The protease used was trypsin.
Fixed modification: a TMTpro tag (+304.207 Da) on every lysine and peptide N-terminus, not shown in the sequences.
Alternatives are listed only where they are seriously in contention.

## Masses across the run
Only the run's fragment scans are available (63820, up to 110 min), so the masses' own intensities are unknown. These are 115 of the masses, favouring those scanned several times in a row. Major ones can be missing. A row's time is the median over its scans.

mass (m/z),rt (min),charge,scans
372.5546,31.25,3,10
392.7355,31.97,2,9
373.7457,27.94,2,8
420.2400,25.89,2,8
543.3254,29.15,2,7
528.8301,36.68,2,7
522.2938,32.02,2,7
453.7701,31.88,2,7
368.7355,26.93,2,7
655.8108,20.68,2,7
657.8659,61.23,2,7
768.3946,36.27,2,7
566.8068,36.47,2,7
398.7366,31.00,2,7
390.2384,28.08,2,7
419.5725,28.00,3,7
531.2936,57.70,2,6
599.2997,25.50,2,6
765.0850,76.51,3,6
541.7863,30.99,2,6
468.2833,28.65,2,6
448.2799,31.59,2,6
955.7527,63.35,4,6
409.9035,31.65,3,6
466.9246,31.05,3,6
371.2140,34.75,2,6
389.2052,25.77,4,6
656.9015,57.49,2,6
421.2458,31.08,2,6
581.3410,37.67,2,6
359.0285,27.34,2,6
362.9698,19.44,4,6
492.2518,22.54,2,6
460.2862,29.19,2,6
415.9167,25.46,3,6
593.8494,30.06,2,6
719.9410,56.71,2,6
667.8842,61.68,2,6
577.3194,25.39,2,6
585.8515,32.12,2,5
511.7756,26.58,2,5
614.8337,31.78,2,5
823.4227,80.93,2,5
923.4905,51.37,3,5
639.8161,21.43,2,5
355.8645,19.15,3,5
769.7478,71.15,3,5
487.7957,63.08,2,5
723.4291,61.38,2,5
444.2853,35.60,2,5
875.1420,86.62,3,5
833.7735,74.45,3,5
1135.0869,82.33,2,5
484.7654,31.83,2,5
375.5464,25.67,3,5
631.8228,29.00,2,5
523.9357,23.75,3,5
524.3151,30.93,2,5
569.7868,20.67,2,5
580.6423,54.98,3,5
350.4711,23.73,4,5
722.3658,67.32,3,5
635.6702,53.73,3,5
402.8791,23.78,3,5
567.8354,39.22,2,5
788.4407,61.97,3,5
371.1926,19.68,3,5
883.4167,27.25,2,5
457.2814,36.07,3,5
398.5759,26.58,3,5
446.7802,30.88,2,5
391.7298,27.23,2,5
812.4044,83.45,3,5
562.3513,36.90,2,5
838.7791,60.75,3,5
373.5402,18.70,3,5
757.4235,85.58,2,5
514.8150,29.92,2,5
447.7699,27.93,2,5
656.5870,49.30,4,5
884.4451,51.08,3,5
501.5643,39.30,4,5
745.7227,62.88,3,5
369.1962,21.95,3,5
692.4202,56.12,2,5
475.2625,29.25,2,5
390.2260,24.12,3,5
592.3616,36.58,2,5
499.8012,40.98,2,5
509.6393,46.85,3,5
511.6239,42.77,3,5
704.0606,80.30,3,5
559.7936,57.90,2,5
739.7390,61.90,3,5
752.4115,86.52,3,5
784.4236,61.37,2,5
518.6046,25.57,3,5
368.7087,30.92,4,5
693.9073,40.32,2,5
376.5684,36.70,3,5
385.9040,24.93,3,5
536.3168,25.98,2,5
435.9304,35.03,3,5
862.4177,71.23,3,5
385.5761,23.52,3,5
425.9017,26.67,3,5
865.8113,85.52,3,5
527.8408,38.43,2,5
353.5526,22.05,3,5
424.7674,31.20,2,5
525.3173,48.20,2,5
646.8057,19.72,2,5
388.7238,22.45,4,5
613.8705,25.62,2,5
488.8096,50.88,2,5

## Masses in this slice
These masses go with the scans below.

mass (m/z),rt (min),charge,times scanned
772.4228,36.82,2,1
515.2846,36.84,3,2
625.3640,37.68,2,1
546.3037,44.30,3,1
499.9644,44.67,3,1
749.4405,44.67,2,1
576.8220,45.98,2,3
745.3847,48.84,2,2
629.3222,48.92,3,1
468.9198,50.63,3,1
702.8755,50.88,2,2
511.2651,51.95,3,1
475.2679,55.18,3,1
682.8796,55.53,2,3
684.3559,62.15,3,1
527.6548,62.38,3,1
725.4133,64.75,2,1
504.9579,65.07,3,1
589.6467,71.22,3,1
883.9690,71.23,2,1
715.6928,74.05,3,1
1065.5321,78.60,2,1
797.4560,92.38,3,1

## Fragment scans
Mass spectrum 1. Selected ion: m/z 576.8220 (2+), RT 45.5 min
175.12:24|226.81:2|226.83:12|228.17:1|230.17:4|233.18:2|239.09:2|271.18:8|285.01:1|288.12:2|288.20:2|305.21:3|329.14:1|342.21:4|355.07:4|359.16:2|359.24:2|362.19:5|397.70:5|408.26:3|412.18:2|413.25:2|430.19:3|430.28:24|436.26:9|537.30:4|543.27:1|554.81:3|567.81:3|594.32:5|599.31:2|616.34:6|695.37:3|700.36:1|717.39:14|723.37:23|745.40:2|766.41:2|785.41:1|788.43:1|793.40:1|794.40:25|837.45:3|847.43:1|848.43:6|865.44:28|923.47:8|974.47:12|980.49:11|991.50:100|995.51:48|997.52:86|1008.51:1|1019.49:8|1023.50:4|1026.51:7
Peak assignments:
m/z 865.44: b6
m/z 794.40: b5
m/z 175.12: y1
m/z 430.28: y4
m/z 723.37: b4
m/z 717.39: y7
m/z 436.26: b1
m/z 271.18: y2-NH3
m/z 616.34: y6
m/z 594.32: b3
m/z 537.30: b2
m/z 342.21: y3-NH3
m/z 305.21: intact tag
m/z 837.45: a6
m/z 695.37: a4
m/z 567.81: precursor-H2O++
m/z 408.26: a1
m/z 359.24: y3
m/z 766.41: a5
m/z 288.20: y2
m/z 359.16: internal TGEA
m/z 413.25: y4-NH3
m/z 288.12: internal TGE
m/z 599.31: y6-NH3
m/z 700.36: y7-NH3
m/z 329.14: internal GEAA
m/z 847.43: b6-H2O
Ranking:
1) MTGEAALR, probability 99%

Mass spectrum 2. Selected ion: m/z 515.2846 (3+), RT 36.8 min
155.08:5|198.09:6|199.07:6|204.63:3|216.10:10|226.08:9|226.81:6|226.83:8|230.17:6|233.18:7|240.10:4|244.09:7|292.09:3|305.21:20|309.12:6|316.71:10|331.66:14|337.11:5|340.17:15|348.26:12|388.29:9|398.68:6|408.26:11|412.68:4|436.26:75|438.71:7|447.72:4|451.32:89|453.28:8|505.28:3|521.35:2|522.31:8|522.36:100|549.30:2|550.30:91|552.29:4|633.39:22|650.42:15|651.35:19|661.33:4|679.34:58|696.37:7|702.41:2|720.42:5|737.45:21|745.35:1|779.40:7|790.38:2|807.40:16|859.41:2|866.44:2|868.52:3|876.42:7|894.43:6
Peak assignments:
m/z 522.36: y2
m/z 550.30: b2
m/z 451.32: y1
m/z 436.26: b1
m/z 679.34: b3
m/z 633.39: y3-NH3
m/z 737.45: y4
m/z 305.21: intact tag
m/z 651.35: a3
m/z 807.40: b4
m/z 650.42: y3
m/z 408.26: a1
m/z 216.10: internal QS
m/z 226.08: internal NE-H2O
m/z 522.31: a2
m/z 779.40: a4
m/z 876.42: b5-H2O
m/z 244.09: internal NE
m/z 198.09: internal QS-H2O
m/z 894.43: b5
m/z 720.42: y4-NH3
m/z 661.33: b3-H2O
m/z 866.44: a5
Ranking:
1) MNEQSQAK, probability 99%

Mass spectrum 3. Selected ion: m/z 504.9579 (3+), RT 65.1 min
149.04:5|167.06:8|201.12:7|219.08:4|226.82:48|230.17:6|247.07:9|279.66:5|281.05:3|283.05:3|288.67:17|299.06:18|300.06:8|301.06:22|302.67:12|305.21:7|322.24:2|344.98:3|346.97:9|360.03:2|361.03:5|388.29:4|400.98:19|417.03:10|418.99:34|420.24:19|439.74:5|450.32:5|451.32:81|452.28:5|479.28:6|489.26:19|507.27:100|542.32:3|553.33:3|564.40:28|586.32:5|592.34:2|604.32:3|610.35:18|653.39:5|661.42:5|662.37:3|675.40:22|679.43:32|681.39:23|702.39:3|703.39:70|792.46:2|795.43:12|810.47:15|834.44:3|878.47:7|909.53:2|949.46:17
Peak assignments:
m/z 507.27: b2
m/z 451.32: y1
m/z 703.39: b4
m/z 679.43: y3
m/z 564.40: y2
m/z 675.40: a4
m/z 420.24: b1
m/z 489.26: b2-H2O
m/z 949.46: b6
m/z 810.47: y4
m/z 247.07: internal MD
m/z 305.21: intact tag
m/z 479.28: a2
m/z 586.32: b3-H2O
m/z 661.42: y3-H2O
m/z 219.08: internal MD-CO
m/z 834.44: b5
m/z 604.32: b3
m/z 792.46: y4-H2O
Ranking:
1) DSPVMDLK, probability 99%

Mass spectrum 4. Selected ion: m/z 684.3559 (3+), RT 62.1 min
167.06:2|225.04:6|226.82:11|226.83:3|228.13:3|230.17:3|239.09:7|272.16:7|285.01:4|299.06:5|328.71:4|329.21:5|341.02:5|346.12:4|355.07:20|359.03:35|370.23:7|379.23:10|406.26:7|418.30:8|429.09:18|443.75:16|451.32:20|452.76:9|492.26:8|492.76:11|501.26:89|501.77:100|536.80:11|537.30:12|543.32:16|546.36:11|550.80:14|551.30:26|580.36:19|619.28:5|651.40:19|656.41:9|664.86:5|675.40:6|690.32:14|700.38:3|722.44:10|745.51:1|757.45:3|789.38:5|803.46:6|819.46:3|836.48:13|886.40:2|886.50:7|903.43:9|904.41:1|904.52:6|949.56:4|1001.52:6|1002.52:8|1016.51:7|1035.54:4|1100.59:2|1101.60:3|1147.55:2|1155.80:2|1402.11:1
Peak assignments:
m/z 690.32: y7
m/z 546.36: b2
m/z 903.43: y9
m/z 418.30: b1
m/z 886.50: b5-H2O
m/z 1016.51: y10
m/z 904.52: b5
m/z 675.40: b3
m/z 803.46: b4
m/z 789.38: y8
m/z 619.28: y6
m/z 1035.54: b6
m/z 1147.55: y11
m/z 886.40: y9-NH3
Ranking:
1) IQEQTMLNVADNSGAR, probability 90%
Further peaks fit a co-eluting peptide: THLTEDVINAAEK (3+), giving y1 451.32, b2 543.32, y2 580.36, y3 651.40, b3 656.41, y4 722.44, b4 757.45, y5 836.48, y6 949.56, b6 1001.52, b7 1100.59

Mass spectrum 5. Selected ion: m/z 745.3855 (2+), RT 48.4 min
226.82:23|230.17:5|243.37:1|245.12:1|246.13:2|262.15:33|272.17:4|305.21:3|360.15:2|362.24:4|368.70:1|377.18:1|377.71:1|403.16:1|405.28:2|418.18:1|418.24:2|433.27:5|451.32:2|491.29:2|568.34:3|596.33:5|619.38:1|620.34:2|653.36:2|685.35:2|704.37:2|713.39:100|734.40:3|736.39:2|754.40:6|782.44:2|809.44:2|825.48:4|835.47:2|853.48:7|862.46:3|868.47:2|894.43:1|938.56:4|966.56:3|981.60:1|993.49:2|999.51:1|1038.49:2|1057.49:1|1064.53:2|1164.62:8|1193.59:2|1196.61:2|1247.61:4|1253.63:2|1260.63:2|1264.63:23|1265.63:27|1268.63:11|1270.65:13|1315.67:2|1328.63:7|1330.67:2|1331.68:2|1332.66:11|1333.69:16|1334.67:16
Peak assignments:
m/z 713.39: precursor-CH4SO++
m/z 262.15: y2
m/z 1164.62: b9-CH4SO
m/z 853.48: b6
m/z 754.40: b5
m/z 433.27: b2
m/z 596.33: b3
m/z 938.56: a7
m/z 825.48: a6
m/z 362.24: b1
m/z 568.34: a3
m/z 305.21: intact tag
m/z 966.56: b7
m/z 835.47: b6-H2O
m/z 1064.53: y10-CH4SO
m/z 653.36: b4
m/z 405.28: a2
m/z 360.15: y3-NH3
m/z 1057.49: y9
m/z 894.43: y8
m/z 377.18: y3
m/z 245.12: y2-NH3
Ranking:
1) GAYGTVIM[Oxidation]DSR, probability 99%

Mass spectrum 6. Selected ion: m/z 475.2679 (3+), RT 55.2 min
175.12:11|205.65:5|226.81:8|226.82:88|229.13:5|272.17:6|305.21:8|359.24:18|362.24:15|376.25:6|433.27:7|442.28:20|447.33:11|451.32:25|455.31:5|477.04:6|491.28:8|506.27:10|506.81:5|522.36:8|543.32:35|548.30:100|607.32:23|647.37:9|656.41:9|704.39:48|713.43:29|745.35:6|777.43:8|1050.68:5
Peak assignments:
m/z 548.30: b3
m/z 704.39: b5
m/z 543.32: y5-CH4SO
m/z 713.43: y7-CH4SO
m/z 607.32: y5
m/z 442.28: y4-CH4SO
m/z 359.24: y3
m/z 362.24: b1
m/z 175.12: y1
m/z 506.27: y4
m/z 647.37: b4
m/z 656.41: y6-CH4SO
m/z 305.21: intact tag
m/z 777.43: y7
m/z 433.27: b2
m/z 229.13: y2-NH3
Ranking:
1) GADVGITM[Oxidation]IAR, probability 99%

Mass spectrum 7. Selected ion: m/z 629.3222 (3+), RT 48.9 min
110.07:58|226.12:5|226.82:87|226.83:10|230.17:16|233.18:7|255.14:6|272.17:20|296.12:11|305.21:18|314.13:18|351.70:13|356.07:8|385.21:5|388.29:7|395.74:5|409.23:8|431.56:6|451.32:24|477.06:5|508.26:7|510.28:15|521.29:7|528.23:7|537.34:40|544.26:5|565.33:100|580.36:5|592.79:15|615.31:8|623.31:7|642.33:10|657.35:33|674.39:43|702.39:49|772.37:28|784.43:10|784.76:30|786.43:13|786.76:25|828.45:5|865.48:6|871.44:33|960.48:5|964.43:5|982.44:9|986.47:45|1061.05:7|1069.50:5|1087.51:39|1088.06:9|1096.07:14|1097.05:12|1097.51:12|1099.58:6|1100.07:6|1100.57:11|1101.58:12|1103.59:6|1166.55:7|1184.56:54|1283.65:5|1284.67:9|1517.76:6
Peak assignments:
m/z 565.33: b2
m/z 110.07: Imm-H
m/z 1184.56: y10
m/z 702.39: b3
m/z 986.47: y8
m/z 674.39: a3
m/z 537.34: a2
m/z 1087.51: y9
m/z 657.35: y5
m/z 871.44: y7
m/z 772.37: y6
m/z 272.17: y2
m/z 314.13: internal PTD
m/z 305.21: intact tag
m/z 592.79: y10++
m/z 510.28: y4
m/z 351.70: b3++
m/z 296.12: internal PTD-H2O
m/z 615.31: b8++
m/z 409.23: y3
m/z 1166.55: y10-H2O
m/z 508.26: b6++
m/z 528.23: internal PTDVD
m/z 623.31: precursor-H2O+++
m/z 255.14: y2-NH3
m/z 1069.50: y9-H2O
m/z 544.26: y9++
Ranking:
1) PYHPTDVDFTHPR, probability 99%

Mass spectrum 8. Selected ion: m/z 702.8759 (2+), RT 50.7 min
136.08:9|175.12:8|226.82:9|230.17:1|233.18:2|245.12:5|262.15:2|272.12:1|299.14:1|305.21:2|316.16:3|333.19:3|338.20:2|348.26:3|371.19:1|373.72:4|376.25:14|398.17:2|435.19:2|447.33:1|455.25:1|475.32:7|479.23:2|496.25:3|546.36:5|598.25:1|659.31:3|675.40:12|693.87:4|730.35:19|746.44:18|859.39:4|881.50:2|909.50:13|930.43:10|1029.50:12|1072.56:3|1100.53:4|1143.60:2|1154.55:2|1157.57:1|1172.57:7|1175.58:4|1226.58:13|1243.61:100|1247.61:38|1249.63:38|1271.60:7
Peak assignments:
m/z 730.35: y6
m/z 746.44: b5
m/z 376.25: b1
m/z 909.50: b6
m/z 675.40: b4
m/z 1029.50: y9
m/z 930.43: y8
m/z 136.08: Imm-Y
m/z 175.12: y1
m/z 475.32: b2
m/z 245.12: y2-NH3
m/z 546.36: b3
m/z 859.39: y7
m/z 693.87: precursor-H2O++
m/z 348.26: a1
m/z 659.31: y5
m/z 1072.56: b7
m/z 333.19: y3
m/z 496.25: y4
m/z 316.16: y3-NH3
m/z 479.23: y4-NH3
m/z 305.21: intact tag
m/z 881.50: a6
m/z 262.15: y2
m/z 1143.60: b8
m/z 398.17: internal AYY
m/z 435.19: internal AEAY
m/z 447.33: a2
m/z 371.19: internal VAEA
m/z 272.12: internal AEA
Ranking:
1) AVAEAYYASR, probability 99%

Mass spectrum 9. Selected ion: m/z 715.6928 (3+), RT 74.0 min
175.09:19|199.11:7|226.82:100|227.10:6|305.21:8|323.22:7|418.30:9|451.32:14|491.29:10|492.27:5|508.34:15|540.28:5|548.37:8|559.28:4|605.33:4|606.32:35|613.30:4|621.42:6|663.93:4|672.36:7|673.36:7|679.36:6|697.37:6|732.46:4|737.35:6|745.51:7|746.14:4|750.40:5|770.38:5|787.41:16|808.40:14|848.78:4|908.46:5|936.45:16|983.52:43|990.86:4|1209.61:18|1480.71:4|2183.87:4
Peak assignments:
m/z 983.52: y9
m/z 606.32: b2
m/z 1209.61: y11
m/z 936.45: b4
m/z 787.41: y7
m/z 808.40: b3
m/z 491.29: b1
m/z 673.36: y6
m/z 908.46: a4
m/z 492.27: y9++
m/z 770.38: y13++
Ranking:
1) WDW[Oxidation]QPEPVNEALNAR, probability 90%

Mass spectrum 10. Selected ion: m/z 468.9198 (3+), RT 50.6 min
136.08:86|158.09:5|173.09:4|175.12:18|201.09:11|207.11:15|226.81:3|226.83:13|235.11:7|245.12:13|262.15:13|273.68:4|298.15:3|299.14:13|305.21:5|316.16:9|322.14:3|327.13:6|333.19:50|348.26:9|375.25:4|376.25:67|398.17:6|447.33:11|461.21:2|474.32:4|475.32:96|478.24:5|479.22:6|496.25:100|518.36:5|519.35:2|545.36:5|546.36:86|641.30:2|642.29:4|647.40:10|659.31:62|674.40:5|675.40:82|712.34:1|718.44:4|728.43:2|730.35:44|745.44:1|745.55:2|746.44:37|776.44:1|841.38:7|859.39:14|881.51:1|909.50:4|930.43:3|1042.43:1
The same neutral mass as scan 8, in a different charge state and at about the same time. Recurring here: scan 8's y1, y2, y3, y4, y5, y6, y7 and y8.
Peak assignments:
m/z 496.25: y4
m/z 475.32: b2
m/z 546.36: b3
m/z 136.08: Imm-Y
m/z 675.40: b4
m/z 376.25: b1
m/z 659.31: y5
m/z 333.19: y3
m/z 730.35: y6
m/z 746.44: b5
m/z 175.12: y1
m/z 207.11: internal AY-CO
m/z 859.39: y7
m/z 299.14: internal YY-CO
m/z 245.12: y2-NH3
m/z 262.15: y2
m/z 447.33: a2
m/z 201.09: internal AE
m/z 647.40: a4
m/z 316.16: y3-NH3
m/z 348.26: a1
m/z 235.11: internal AY
m/z 841.38: y7-H2O
m/z 479.22: y4-NH3
m/z 398.17: internal AYY
m/z 327.13: internal YY
m/z 518.36: a3
m/z 158.09: y1-NH3
m/z 478.24: y4-H2O
m/z 305.21: intact tag
m/z 173.09: internal AE-CO
m/z 718.44: a5
m/z 909.50: b6
m/z 642.29: y5-NH3
m/z 930.43: y8
m/z 322.14: internal YAS
m/z 641.30: y5-H2O
m/z 728.43: b5-H2O
m/z 712.34: y6-H2O
Ranking:
1) AVAEAYYASR, probability 99%

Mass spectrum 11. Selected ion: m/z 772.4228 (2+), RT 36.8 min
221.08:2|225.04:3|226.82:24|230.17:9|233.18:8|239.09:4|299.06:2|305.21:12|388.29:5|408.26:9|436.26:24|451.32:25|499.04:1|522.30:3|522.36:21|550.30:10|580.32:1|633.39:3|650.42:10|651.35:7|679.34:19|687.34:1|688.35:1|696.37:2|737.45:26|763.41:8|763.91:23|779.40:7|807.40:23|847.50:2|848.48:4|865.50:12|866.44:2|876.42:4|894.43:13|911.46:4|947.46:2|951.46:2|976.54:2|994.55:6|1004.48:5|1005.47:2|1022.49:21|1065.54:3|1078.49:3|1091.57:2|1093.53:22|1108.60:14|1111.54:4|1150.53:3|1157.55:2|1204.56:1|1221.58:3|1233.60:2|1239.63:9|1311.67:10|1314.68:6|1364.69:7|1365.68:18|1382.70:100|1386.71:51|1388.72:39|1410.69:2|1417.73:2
Same neutral mass as scan 2, in a different charge state and at about the same time. Shared peaks include scan 2's b2, b3, b4, b5, y1, y2, y3 and y4.
Peak assignments:
m/z 737.45: y4
m/z 451.32: y1
m/z 436.26: b1
m/z 807.40: b4
m/z 763.91: precursor-NH3++
m/z 1093.53: b7
m/z 522.36: y2
m/z 1022.49: b6
m/z 679.34: b3
m/z 1108.60: y7
m/z 894.43: b5
m/z 305.21: intact tag
m/z 865.50: y5
m/z 550.30: b2
m/z 650.42: y3
m/z 408.26: a1
m/z 763.41: precursor-H2O++
m/z 651.35: a3
m/z 779.40: a4
m/z 994.55: y6
m/z 1004.48: b6-H2O
m/z 876.42: b5-H2O
m/z 848.48: y5-NH3
m/z 633.39: y3-NH3
m/z 522.30: a2
m/z 866.44: a5
m/z 1091.57: y7-NH3
m/z 976.54: y6-H2O
m/z 1005.47: b6-NH3
m/z 847.50: y5-H2O
Ranking:
1) MNEQSQAK, probability 99%

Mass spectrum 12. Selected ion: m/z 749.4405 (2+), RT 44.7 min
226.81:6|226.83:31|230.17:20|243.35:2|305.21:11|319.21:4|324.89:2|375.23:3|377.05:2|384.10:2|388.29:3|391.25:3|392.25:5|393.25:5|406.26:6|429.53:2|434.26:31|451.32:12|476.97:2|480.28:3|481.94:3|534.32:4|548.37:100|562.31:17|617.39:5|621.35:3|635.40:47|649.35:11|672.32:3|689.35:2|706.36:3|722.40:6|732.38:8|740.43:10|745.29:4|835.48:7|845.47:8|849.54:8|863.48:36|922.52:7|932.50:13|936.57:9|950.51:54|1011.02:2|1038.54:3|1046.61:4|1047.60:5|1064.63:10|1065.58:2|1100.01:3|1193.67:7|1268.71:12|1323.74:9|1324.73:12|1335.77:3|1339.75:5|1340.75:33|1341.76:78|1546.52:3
Peak assignments:
m/z 548.37: y2
m/z 950.51: b6
m/z 635.40: y3
m/z 863.48: b5
m/z 434.26: b1
m/z 562.31: b2
m/z 932.50: b6-H2O
m/z 451.32: y1
m/z 649.35: b3
m/z 305.21: intact tag
m/z 1064.63: y7
m/z 740.43: precursor-H2O++
m/z 936.57: y6
m/z 732.38: b4-H2O
m/z 849.54: y5
m/z 845.47: b5-H2O
m/z 922.52: a6
m/z 835.48: a5
m/z 406.26: a1
m/z 617.39: y3-H2O
m/z 1047.60: y7-NH3
m/z 534.32: a2
m/z 1046.61: y7-H2O
m/z 621.35: a3
Ranking:
1) EQSTLSPK, probability 99%

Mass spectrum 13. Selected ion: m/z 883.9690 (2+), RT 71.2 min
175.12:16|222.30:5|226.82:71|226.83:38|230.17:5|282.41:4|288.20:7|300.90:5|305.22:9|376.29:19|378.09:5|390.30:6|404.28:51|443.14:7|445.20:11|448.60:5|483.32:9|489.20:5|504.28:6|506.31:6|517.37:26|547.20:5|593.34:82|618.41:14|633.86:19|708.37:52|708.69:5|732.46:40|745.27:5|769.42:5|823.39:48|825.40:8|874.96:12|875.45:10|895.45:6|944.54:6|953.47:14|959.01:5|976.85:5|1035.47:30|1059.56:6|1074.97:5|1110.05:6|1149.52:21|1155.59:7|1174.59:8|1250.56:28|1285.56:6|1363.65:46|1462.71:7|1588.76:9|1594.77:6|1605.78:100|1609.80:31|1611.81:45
Peak assignments:
m/z 593.34: y5
m/z 708.37: y6
m/z 404.28: b1
m/z 823.39: y7
m/z 1363.65: y12
m/z 732.46: b4
m/z 1035.47: y9
m/z 1250.56: y11
m/z 517.37: b2
m/z 1149.52: y10
m/z 376.29: a1
m/z 175.12: y1
m/z 618.41: b3
m/z 874.96: precursor-H2O++
m/z 875.45: precursor-NH3++
m/z 305.22: intact tag
m/z 1174.59: b8
m/z 443.14: internal PDDD
m/z 288.20: y2
m/z 1462.71: b11-NH3
m/z 1059.56: b7
m/z 944.54: b6
m/z 506.31: y4
Ranking:
1) VLTNPDDDSAFLR, probability 99%

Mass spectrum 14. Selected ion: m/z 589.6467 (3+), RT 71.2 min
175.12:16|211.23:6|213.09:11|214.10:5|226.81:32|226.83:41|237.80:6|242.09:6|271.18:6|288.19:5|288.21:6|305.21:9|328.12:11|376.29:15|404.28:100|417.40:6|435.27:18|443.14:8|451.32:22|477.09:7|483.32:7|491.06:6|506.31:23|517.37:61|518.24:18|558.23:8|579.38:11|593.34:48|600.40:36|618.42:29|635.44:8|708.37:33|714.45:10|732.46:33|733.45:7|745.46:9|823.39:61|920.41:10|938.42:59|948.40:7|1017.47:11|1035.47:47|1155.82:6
The same neutral mass as scan 13, in a different charge state and at about the same time. The peaks in common include that scan's b4, y1, y2, y4, y5, y6, y7 and y9.
Peak assignments:
m/z 404.28: b1
m/z 517.37: b2
m/z 823.39: y7
m/z 938.42: y8
m/z 593.34: y5
m/z 1035.47: y9
m/z 600.40: b3-H2O
m/z 708.37: y6
m/z 732.46: b4
m/z 618.42: b3
m/z 506.31: y4
m/z 518.24: y9++
m/z 435.27: y3
m/z 175.12: y1
m/z 376.29: a1
m/z 1017.47: y9-H2O
m/z 328.12: internal PDD
m/z 213.09: internal PD
m/z 920.41: y8-H2O
m/z 714.45: b4-H2O
m/z 305.21: intact tag
m/z 443.14: internal PDDD
m/z 271.18: y2-NH3
m/z 288.21: y2
Ranking:
1) VLTNPDDDSAFLR, probability 99%

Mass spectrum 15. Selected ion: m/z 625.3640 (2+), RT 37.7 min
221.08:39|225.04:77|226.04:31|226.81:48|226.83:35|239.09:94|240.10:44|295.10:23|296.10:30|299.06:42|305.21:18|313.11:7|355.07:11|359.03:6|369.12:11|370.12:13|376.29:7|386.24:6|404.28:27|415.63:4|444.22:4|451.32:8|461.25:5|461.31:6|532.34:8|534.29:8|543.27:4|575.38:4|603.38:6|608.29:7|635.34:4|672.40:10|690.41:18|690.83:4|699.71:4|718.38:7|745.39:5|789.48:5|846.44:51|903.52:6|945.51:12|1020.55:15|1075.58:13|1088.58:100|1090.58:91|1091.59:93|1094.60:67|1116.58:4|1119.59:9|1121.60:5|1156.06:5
Peak assignments:
m/z 846.44: y9
m/z 404.28: b1
m/z 690.41: b5
m/z 305.21: intact tag
m/z 672.40: b5-H2O
m/z 532.34: b3
m/z 718.38: y7
m/z 376.29: a1
m/z 603.38: b4
m/z 461.31: b2
m/z 903.52: b7
m/z 461.25: y4
m/z 789.48: b6
m/z 444.22: y4-NH3
m/z 575.38: a4
Ranking:
1) VGAASVNATR, probability 90%

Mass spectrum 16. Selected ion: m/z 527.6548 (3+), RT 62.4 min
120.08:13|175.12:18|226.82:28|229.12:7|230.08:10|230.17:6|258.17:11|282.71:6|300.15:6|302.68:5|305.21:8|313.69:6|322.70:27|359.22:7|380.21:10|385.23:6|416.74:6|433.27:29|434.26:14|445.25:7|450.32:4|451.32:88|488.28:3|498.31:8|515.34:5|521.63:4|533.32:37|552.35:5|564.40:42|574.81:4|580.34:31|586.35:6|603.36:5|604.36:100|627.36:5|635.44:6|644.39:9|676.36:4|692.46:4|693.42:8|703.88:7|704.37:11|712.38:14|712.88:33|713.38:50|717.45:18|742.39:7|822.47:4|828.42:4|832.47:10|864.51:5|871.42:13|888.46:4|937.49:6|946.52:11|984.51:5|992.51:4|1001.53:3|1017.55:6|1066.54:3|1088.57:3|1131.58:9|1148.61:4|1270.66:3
Peak assignments:
m/z 604.36: b3
m/z 451.32: y1
m/z 564.40: y2
m/z 533.32: b2
m/z 717.45: b4
m/z 434.26: b1
m/z 946.52: b7
m/z 230.08: internal N[Deamidated]GG
m/z 832.47: b5
m/z 305.21: intact tag
m/z 229.12: internal IN[Deamidated]
m/z 300.15: internal AIN[Deamidated]
m/z 1017.55: b8
m/z 635.44: y3
m/z 586.35: b3-H2O
m/z 282.71: y2++
m/z 864.51: y6
m/z 692.46: y4
Ranking:
1) EVAIN[Deamidated]GGALK, probability 99%

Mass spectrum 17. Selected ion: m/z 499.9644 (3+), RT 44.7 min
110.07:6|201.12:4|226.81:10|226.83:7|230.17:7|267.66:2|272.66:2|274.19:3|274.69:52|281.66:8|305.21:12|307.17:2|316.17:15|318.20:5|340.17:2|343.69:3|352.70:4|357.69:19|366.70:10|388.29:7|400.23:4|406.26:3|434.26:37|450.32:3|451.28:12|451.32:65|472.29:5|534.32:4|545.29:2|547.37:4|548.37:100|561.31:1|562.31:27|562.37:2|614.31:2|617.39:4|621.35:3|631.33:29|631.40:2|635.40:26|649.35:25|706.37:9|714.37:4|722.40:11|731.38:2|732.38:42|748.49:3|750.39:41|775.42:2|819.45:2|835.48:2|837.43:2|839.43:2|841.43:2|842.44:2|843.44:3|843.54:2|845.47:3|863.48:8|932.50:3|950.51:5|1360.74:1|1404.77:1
Same neutral mass as scan 12, at another charge and at about the same time. Shared peaks include that scan's b1, b2, b3, b5, b6, y1, y2 and y3.
Peak assignments:
m/z 548.37: y2
m/z 451.32: y1
m/z 274.69: y2++
m/z 732.38: b4-H2O
m/z 750.39: b4
m/z 434.26: b1
m/z 631.33: b3-H2O
m/z 562.31: b2
m/z 635.40: y3
m/z 649.35: b3
m/z 305.21: intact tag
m/z 722.40: a4
m/z 863.48: b5
m/z 318.20: y3++
m/z 950.51: b6
m/z 201.12: internal LS
m/z 534.32: a2
m/z 617.39: y3-H2O
m/z 748.49: y4
m/z 621.35: a3
m/z 406.26: a1
m/z 845.47: b5-H2O
m/z 932.50: b6-H2O
m/z 545.29: b2-NH3
m/z 835.48: a5
Ranking:
1) EQSTLSPK, probability 99%

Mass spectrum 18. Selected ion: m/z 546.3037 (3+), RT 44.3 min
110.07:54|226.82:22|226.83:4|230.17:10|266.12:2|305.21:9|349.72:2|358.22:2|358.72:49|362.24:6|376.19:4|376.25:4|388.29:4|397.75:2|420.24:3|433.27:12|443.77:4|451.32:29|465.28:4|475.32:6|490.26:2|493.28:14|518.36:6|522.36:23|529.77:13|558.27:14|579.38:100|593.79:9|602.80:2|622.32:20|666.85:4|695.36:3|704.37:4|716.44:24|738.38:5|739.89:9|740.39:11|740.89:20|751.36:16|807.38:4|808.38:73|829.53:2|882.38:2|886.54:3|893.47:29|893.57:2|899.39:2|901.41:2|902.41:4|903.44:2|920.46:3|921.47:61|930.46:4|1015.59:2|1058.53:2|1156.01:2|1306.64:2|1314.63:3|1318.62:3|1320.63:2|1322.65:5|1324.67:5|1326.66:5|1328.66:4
Peak assignments:
m/z 579.38: y3
m/z 808.38: b5
m/z 921.47: b6
m/z 110.07: Imm-H
m/z 358.72: y4++
m/z 451.32: y1
m/z 893.47: a6
m/z 716.44: y4
m/z 522.36: y2
m/z 622.32: b3
m/z 751.36: b4
m/z 558.27: b8++
m/z 493.28: b2
m/z 529.77: b7++
m/z 305.21: intact tag
m/z 593.79: b9++
m/z 362.24: b1
m/z 443.77: y6++
m/z 465.28: a2
m/z 886.54: y6
m/z 1058.53: b7
m/z 266.12: internal HGA
m/z 1015.59: y7
Ranking:
1) GMEEGLHGAK, probability 99%

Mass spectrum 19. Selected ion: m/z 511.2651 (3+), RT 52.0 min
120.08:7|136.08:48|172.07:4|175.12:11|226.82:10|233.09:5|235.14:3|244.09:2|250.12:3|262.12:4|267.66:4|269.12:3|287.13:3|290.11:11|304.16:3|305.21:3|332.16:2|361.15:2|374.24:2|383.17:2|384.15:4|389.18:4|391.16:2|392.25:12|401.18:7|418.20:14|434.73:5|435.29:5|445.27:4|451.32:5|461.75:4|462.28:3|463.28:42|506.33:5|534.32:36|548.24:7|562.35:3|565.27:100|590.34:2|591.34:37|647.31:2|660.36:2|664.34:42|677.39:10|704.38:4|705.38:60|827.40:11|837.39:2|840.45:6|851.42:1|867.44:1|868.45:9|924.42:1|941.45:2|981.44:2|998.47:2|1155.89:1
Peak assignments:
m/z 565.27: y4
m/z 705.38: b5
m/z 136.08: Imm-Y
m/z 664.34: y5
m/z 463.28: b2
m/z 591.34: b4
m/z 534.32: b3
m/z 418.20: y3
m/z 392.25: b1
m/z 175.12: y1
m/z 827.40: y6
m/z 677.39: a5
m/z 868.45: b6
m/z 548.24: y4-NH3
m/z 120.08: Imm-F
m/z 401.18: y3-NH3
m/z 840.45: a6
m/z 506.33: a3
m/z 435.29: a2
m/z 172.07: internal GN
m/z 445.27: b2-H2O
m/z 262.12: internal FN
m/z 304.16: y2
m/z 287.13: y2-NH3
m/z 305.21: intact tag
m/z 244.09: internal NE
m/z 981.44: y8-NH3
m/z 391.16: internal FNE
m/z 941.45: y7
m/z 647.31: y5-NH3
m/z 998.47: y8
m/z 851.42: b6-NH3
m/z 924.42: y7-NH3
Ranking:
1) SAAGNYVFNER, probability 99%

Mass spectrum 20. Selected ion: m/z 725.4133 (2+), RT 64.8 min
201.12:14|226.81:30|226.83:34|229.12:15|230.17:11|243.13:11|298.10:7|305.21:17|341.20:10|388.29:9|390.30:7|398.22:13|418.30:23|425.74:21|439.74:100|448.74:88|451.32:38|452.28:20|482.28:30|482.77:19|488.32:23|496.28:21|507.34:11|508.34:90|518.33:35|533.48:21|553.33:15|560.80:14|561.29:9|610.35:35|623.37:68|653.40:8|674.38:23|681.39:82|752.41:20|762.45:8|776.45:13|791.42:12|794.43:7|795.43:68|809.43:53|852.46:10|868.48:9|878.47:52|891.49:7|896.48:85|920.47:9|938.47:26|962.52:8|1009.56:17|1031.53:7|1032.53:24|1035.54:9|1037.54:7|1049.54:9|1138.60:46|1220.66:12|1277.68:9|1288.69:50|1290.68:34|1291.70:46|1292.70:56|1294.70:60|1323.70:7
Peak assignments:
m/z 1032.53: y9
m/z 418.30: b1
m/z 674.38: y6
m/z 488.32: y4
m/z 305.21: intact tag
m/z 776.45: b4
m/z 1049.54: b7
m/z 962.52: b6
m/z 1031.53: b7-H2O
m/z 390.30: a1
Ranking:
1) LTQEGESLLR, probability 90%
Further peaks fit a co-eluting peptide: FTGANTLEVEGENGK (3+), giving y1 451.32, y2 508.34, b2 553.33, b3 610.35, b4 681.39, b5 795.43, b6 896.48, b7 1009.56, b8 1138.60

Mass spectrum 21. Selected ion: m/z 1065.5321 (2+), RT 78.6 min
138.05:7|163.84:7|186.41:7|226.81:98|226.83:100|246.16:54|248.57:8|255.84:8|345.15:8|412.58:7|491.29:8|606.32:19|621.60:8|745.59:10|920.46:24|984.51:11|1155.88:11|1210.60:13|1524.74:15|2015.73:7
Peak assignments: no ion series assigned
Ranking: unknown

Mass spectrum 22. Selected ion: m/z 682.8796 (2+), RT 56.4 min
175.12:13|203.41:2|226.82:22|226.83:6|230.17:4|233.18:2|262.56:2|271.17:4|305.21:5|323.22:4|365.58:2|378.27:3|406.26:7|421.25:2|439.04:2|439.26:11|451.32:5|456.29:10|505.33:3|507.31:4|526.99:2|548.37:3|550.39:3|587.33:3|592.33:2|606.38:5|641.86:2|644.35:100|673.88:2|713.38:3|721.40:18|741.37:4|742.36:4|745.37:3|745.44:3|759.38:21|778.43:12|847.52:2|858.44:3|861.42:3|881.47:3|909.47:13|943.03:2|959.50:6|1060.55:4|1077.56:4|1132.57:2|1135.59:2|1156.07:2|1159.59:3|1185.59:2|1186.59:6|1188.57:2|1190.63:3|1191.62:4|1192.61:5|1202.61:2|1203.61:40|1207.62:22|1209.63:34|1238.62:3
Peak assignments:
m/z 644.35: y6
m/z 759.38: y7
m/z 721.40: b4
m/z 175.12: y1
m/z 909.47: b6
m/z 778.43: b5
m/z 439.26: y4-NH3
m/z 456.29: y4
m/z 406.26: b1
m/z 959.50: y9
m/z 606.38: b3
m/z 305.21: intact tag
m/z 271.17: y2-NH3
m/z 507.31: b2
m/z 1077.56: b8
m/z 742.36: y7-NH3
m/z 378.27: a1
m/z 858.44: y8
m/z 881.47: a6
m/z 1190.63: b9
m/z 587.33: y5
m/z 673.88: precursor-H2O++
Ranking:
1) TTVN[Deamidated]GMPALR, probability 99%

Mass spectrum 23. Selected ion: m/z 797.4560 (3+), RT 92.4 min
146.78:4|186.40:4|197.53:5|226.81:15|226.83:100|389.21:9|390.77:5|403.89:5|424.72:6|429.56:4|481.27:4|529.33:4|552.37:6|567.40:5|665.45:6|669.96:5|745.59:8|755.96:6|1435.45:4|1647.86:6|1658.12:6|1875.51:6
Peak assignments:
m/z 552.37: y2
m/z 665.45: y3
m/z 529.33: y6-NH3++
Ranking:
1) DSAGAAALAGAVGYFVLTK, probability 60%
2) none of these, probability 40%

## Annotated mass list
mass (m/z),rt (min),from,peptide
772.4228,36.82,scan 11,MNEQSQAK
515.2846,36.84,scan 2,MNEQSQAK
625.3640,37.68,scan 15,VGAASVNATR
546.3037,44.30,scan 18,GMEEGLHGAK
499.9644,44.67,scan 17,EQSTLSPK
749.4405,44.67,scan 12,EQSTLSPK
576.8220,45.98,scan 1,MTGEAALR
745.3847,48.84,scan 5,GAYGTVIM[Oxidation]DSR
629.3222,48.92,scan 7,PYHPTDVDFTHPR
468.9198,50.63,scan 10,AVAEAYYASR
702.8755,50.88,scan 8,AVAEAYYASR
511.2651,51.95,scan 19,SAAGNYVFNER
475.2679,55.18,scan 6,GADVGITM[Oxidation]IAR
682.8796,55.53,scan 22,TTVN[Deamidated]GMPALR
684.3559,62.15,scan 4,IQEQTMLNVADNSGAR
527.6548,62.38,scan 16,EVAIN[Deamidated]GGALK
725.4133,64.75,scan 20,LTQEGESLLR
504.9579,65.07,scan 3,DSPVMDLK
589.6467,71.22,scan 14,VLTNPDDDSAFLR
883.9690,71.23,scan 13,VLTNPDDDSAFLR
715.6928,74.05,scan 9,WDW[Oxidation]QPEPVNEALNAR
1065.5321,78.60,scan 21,no label
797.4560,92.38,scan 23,DSAGAAALAGAVGYFVLTK (uncertain)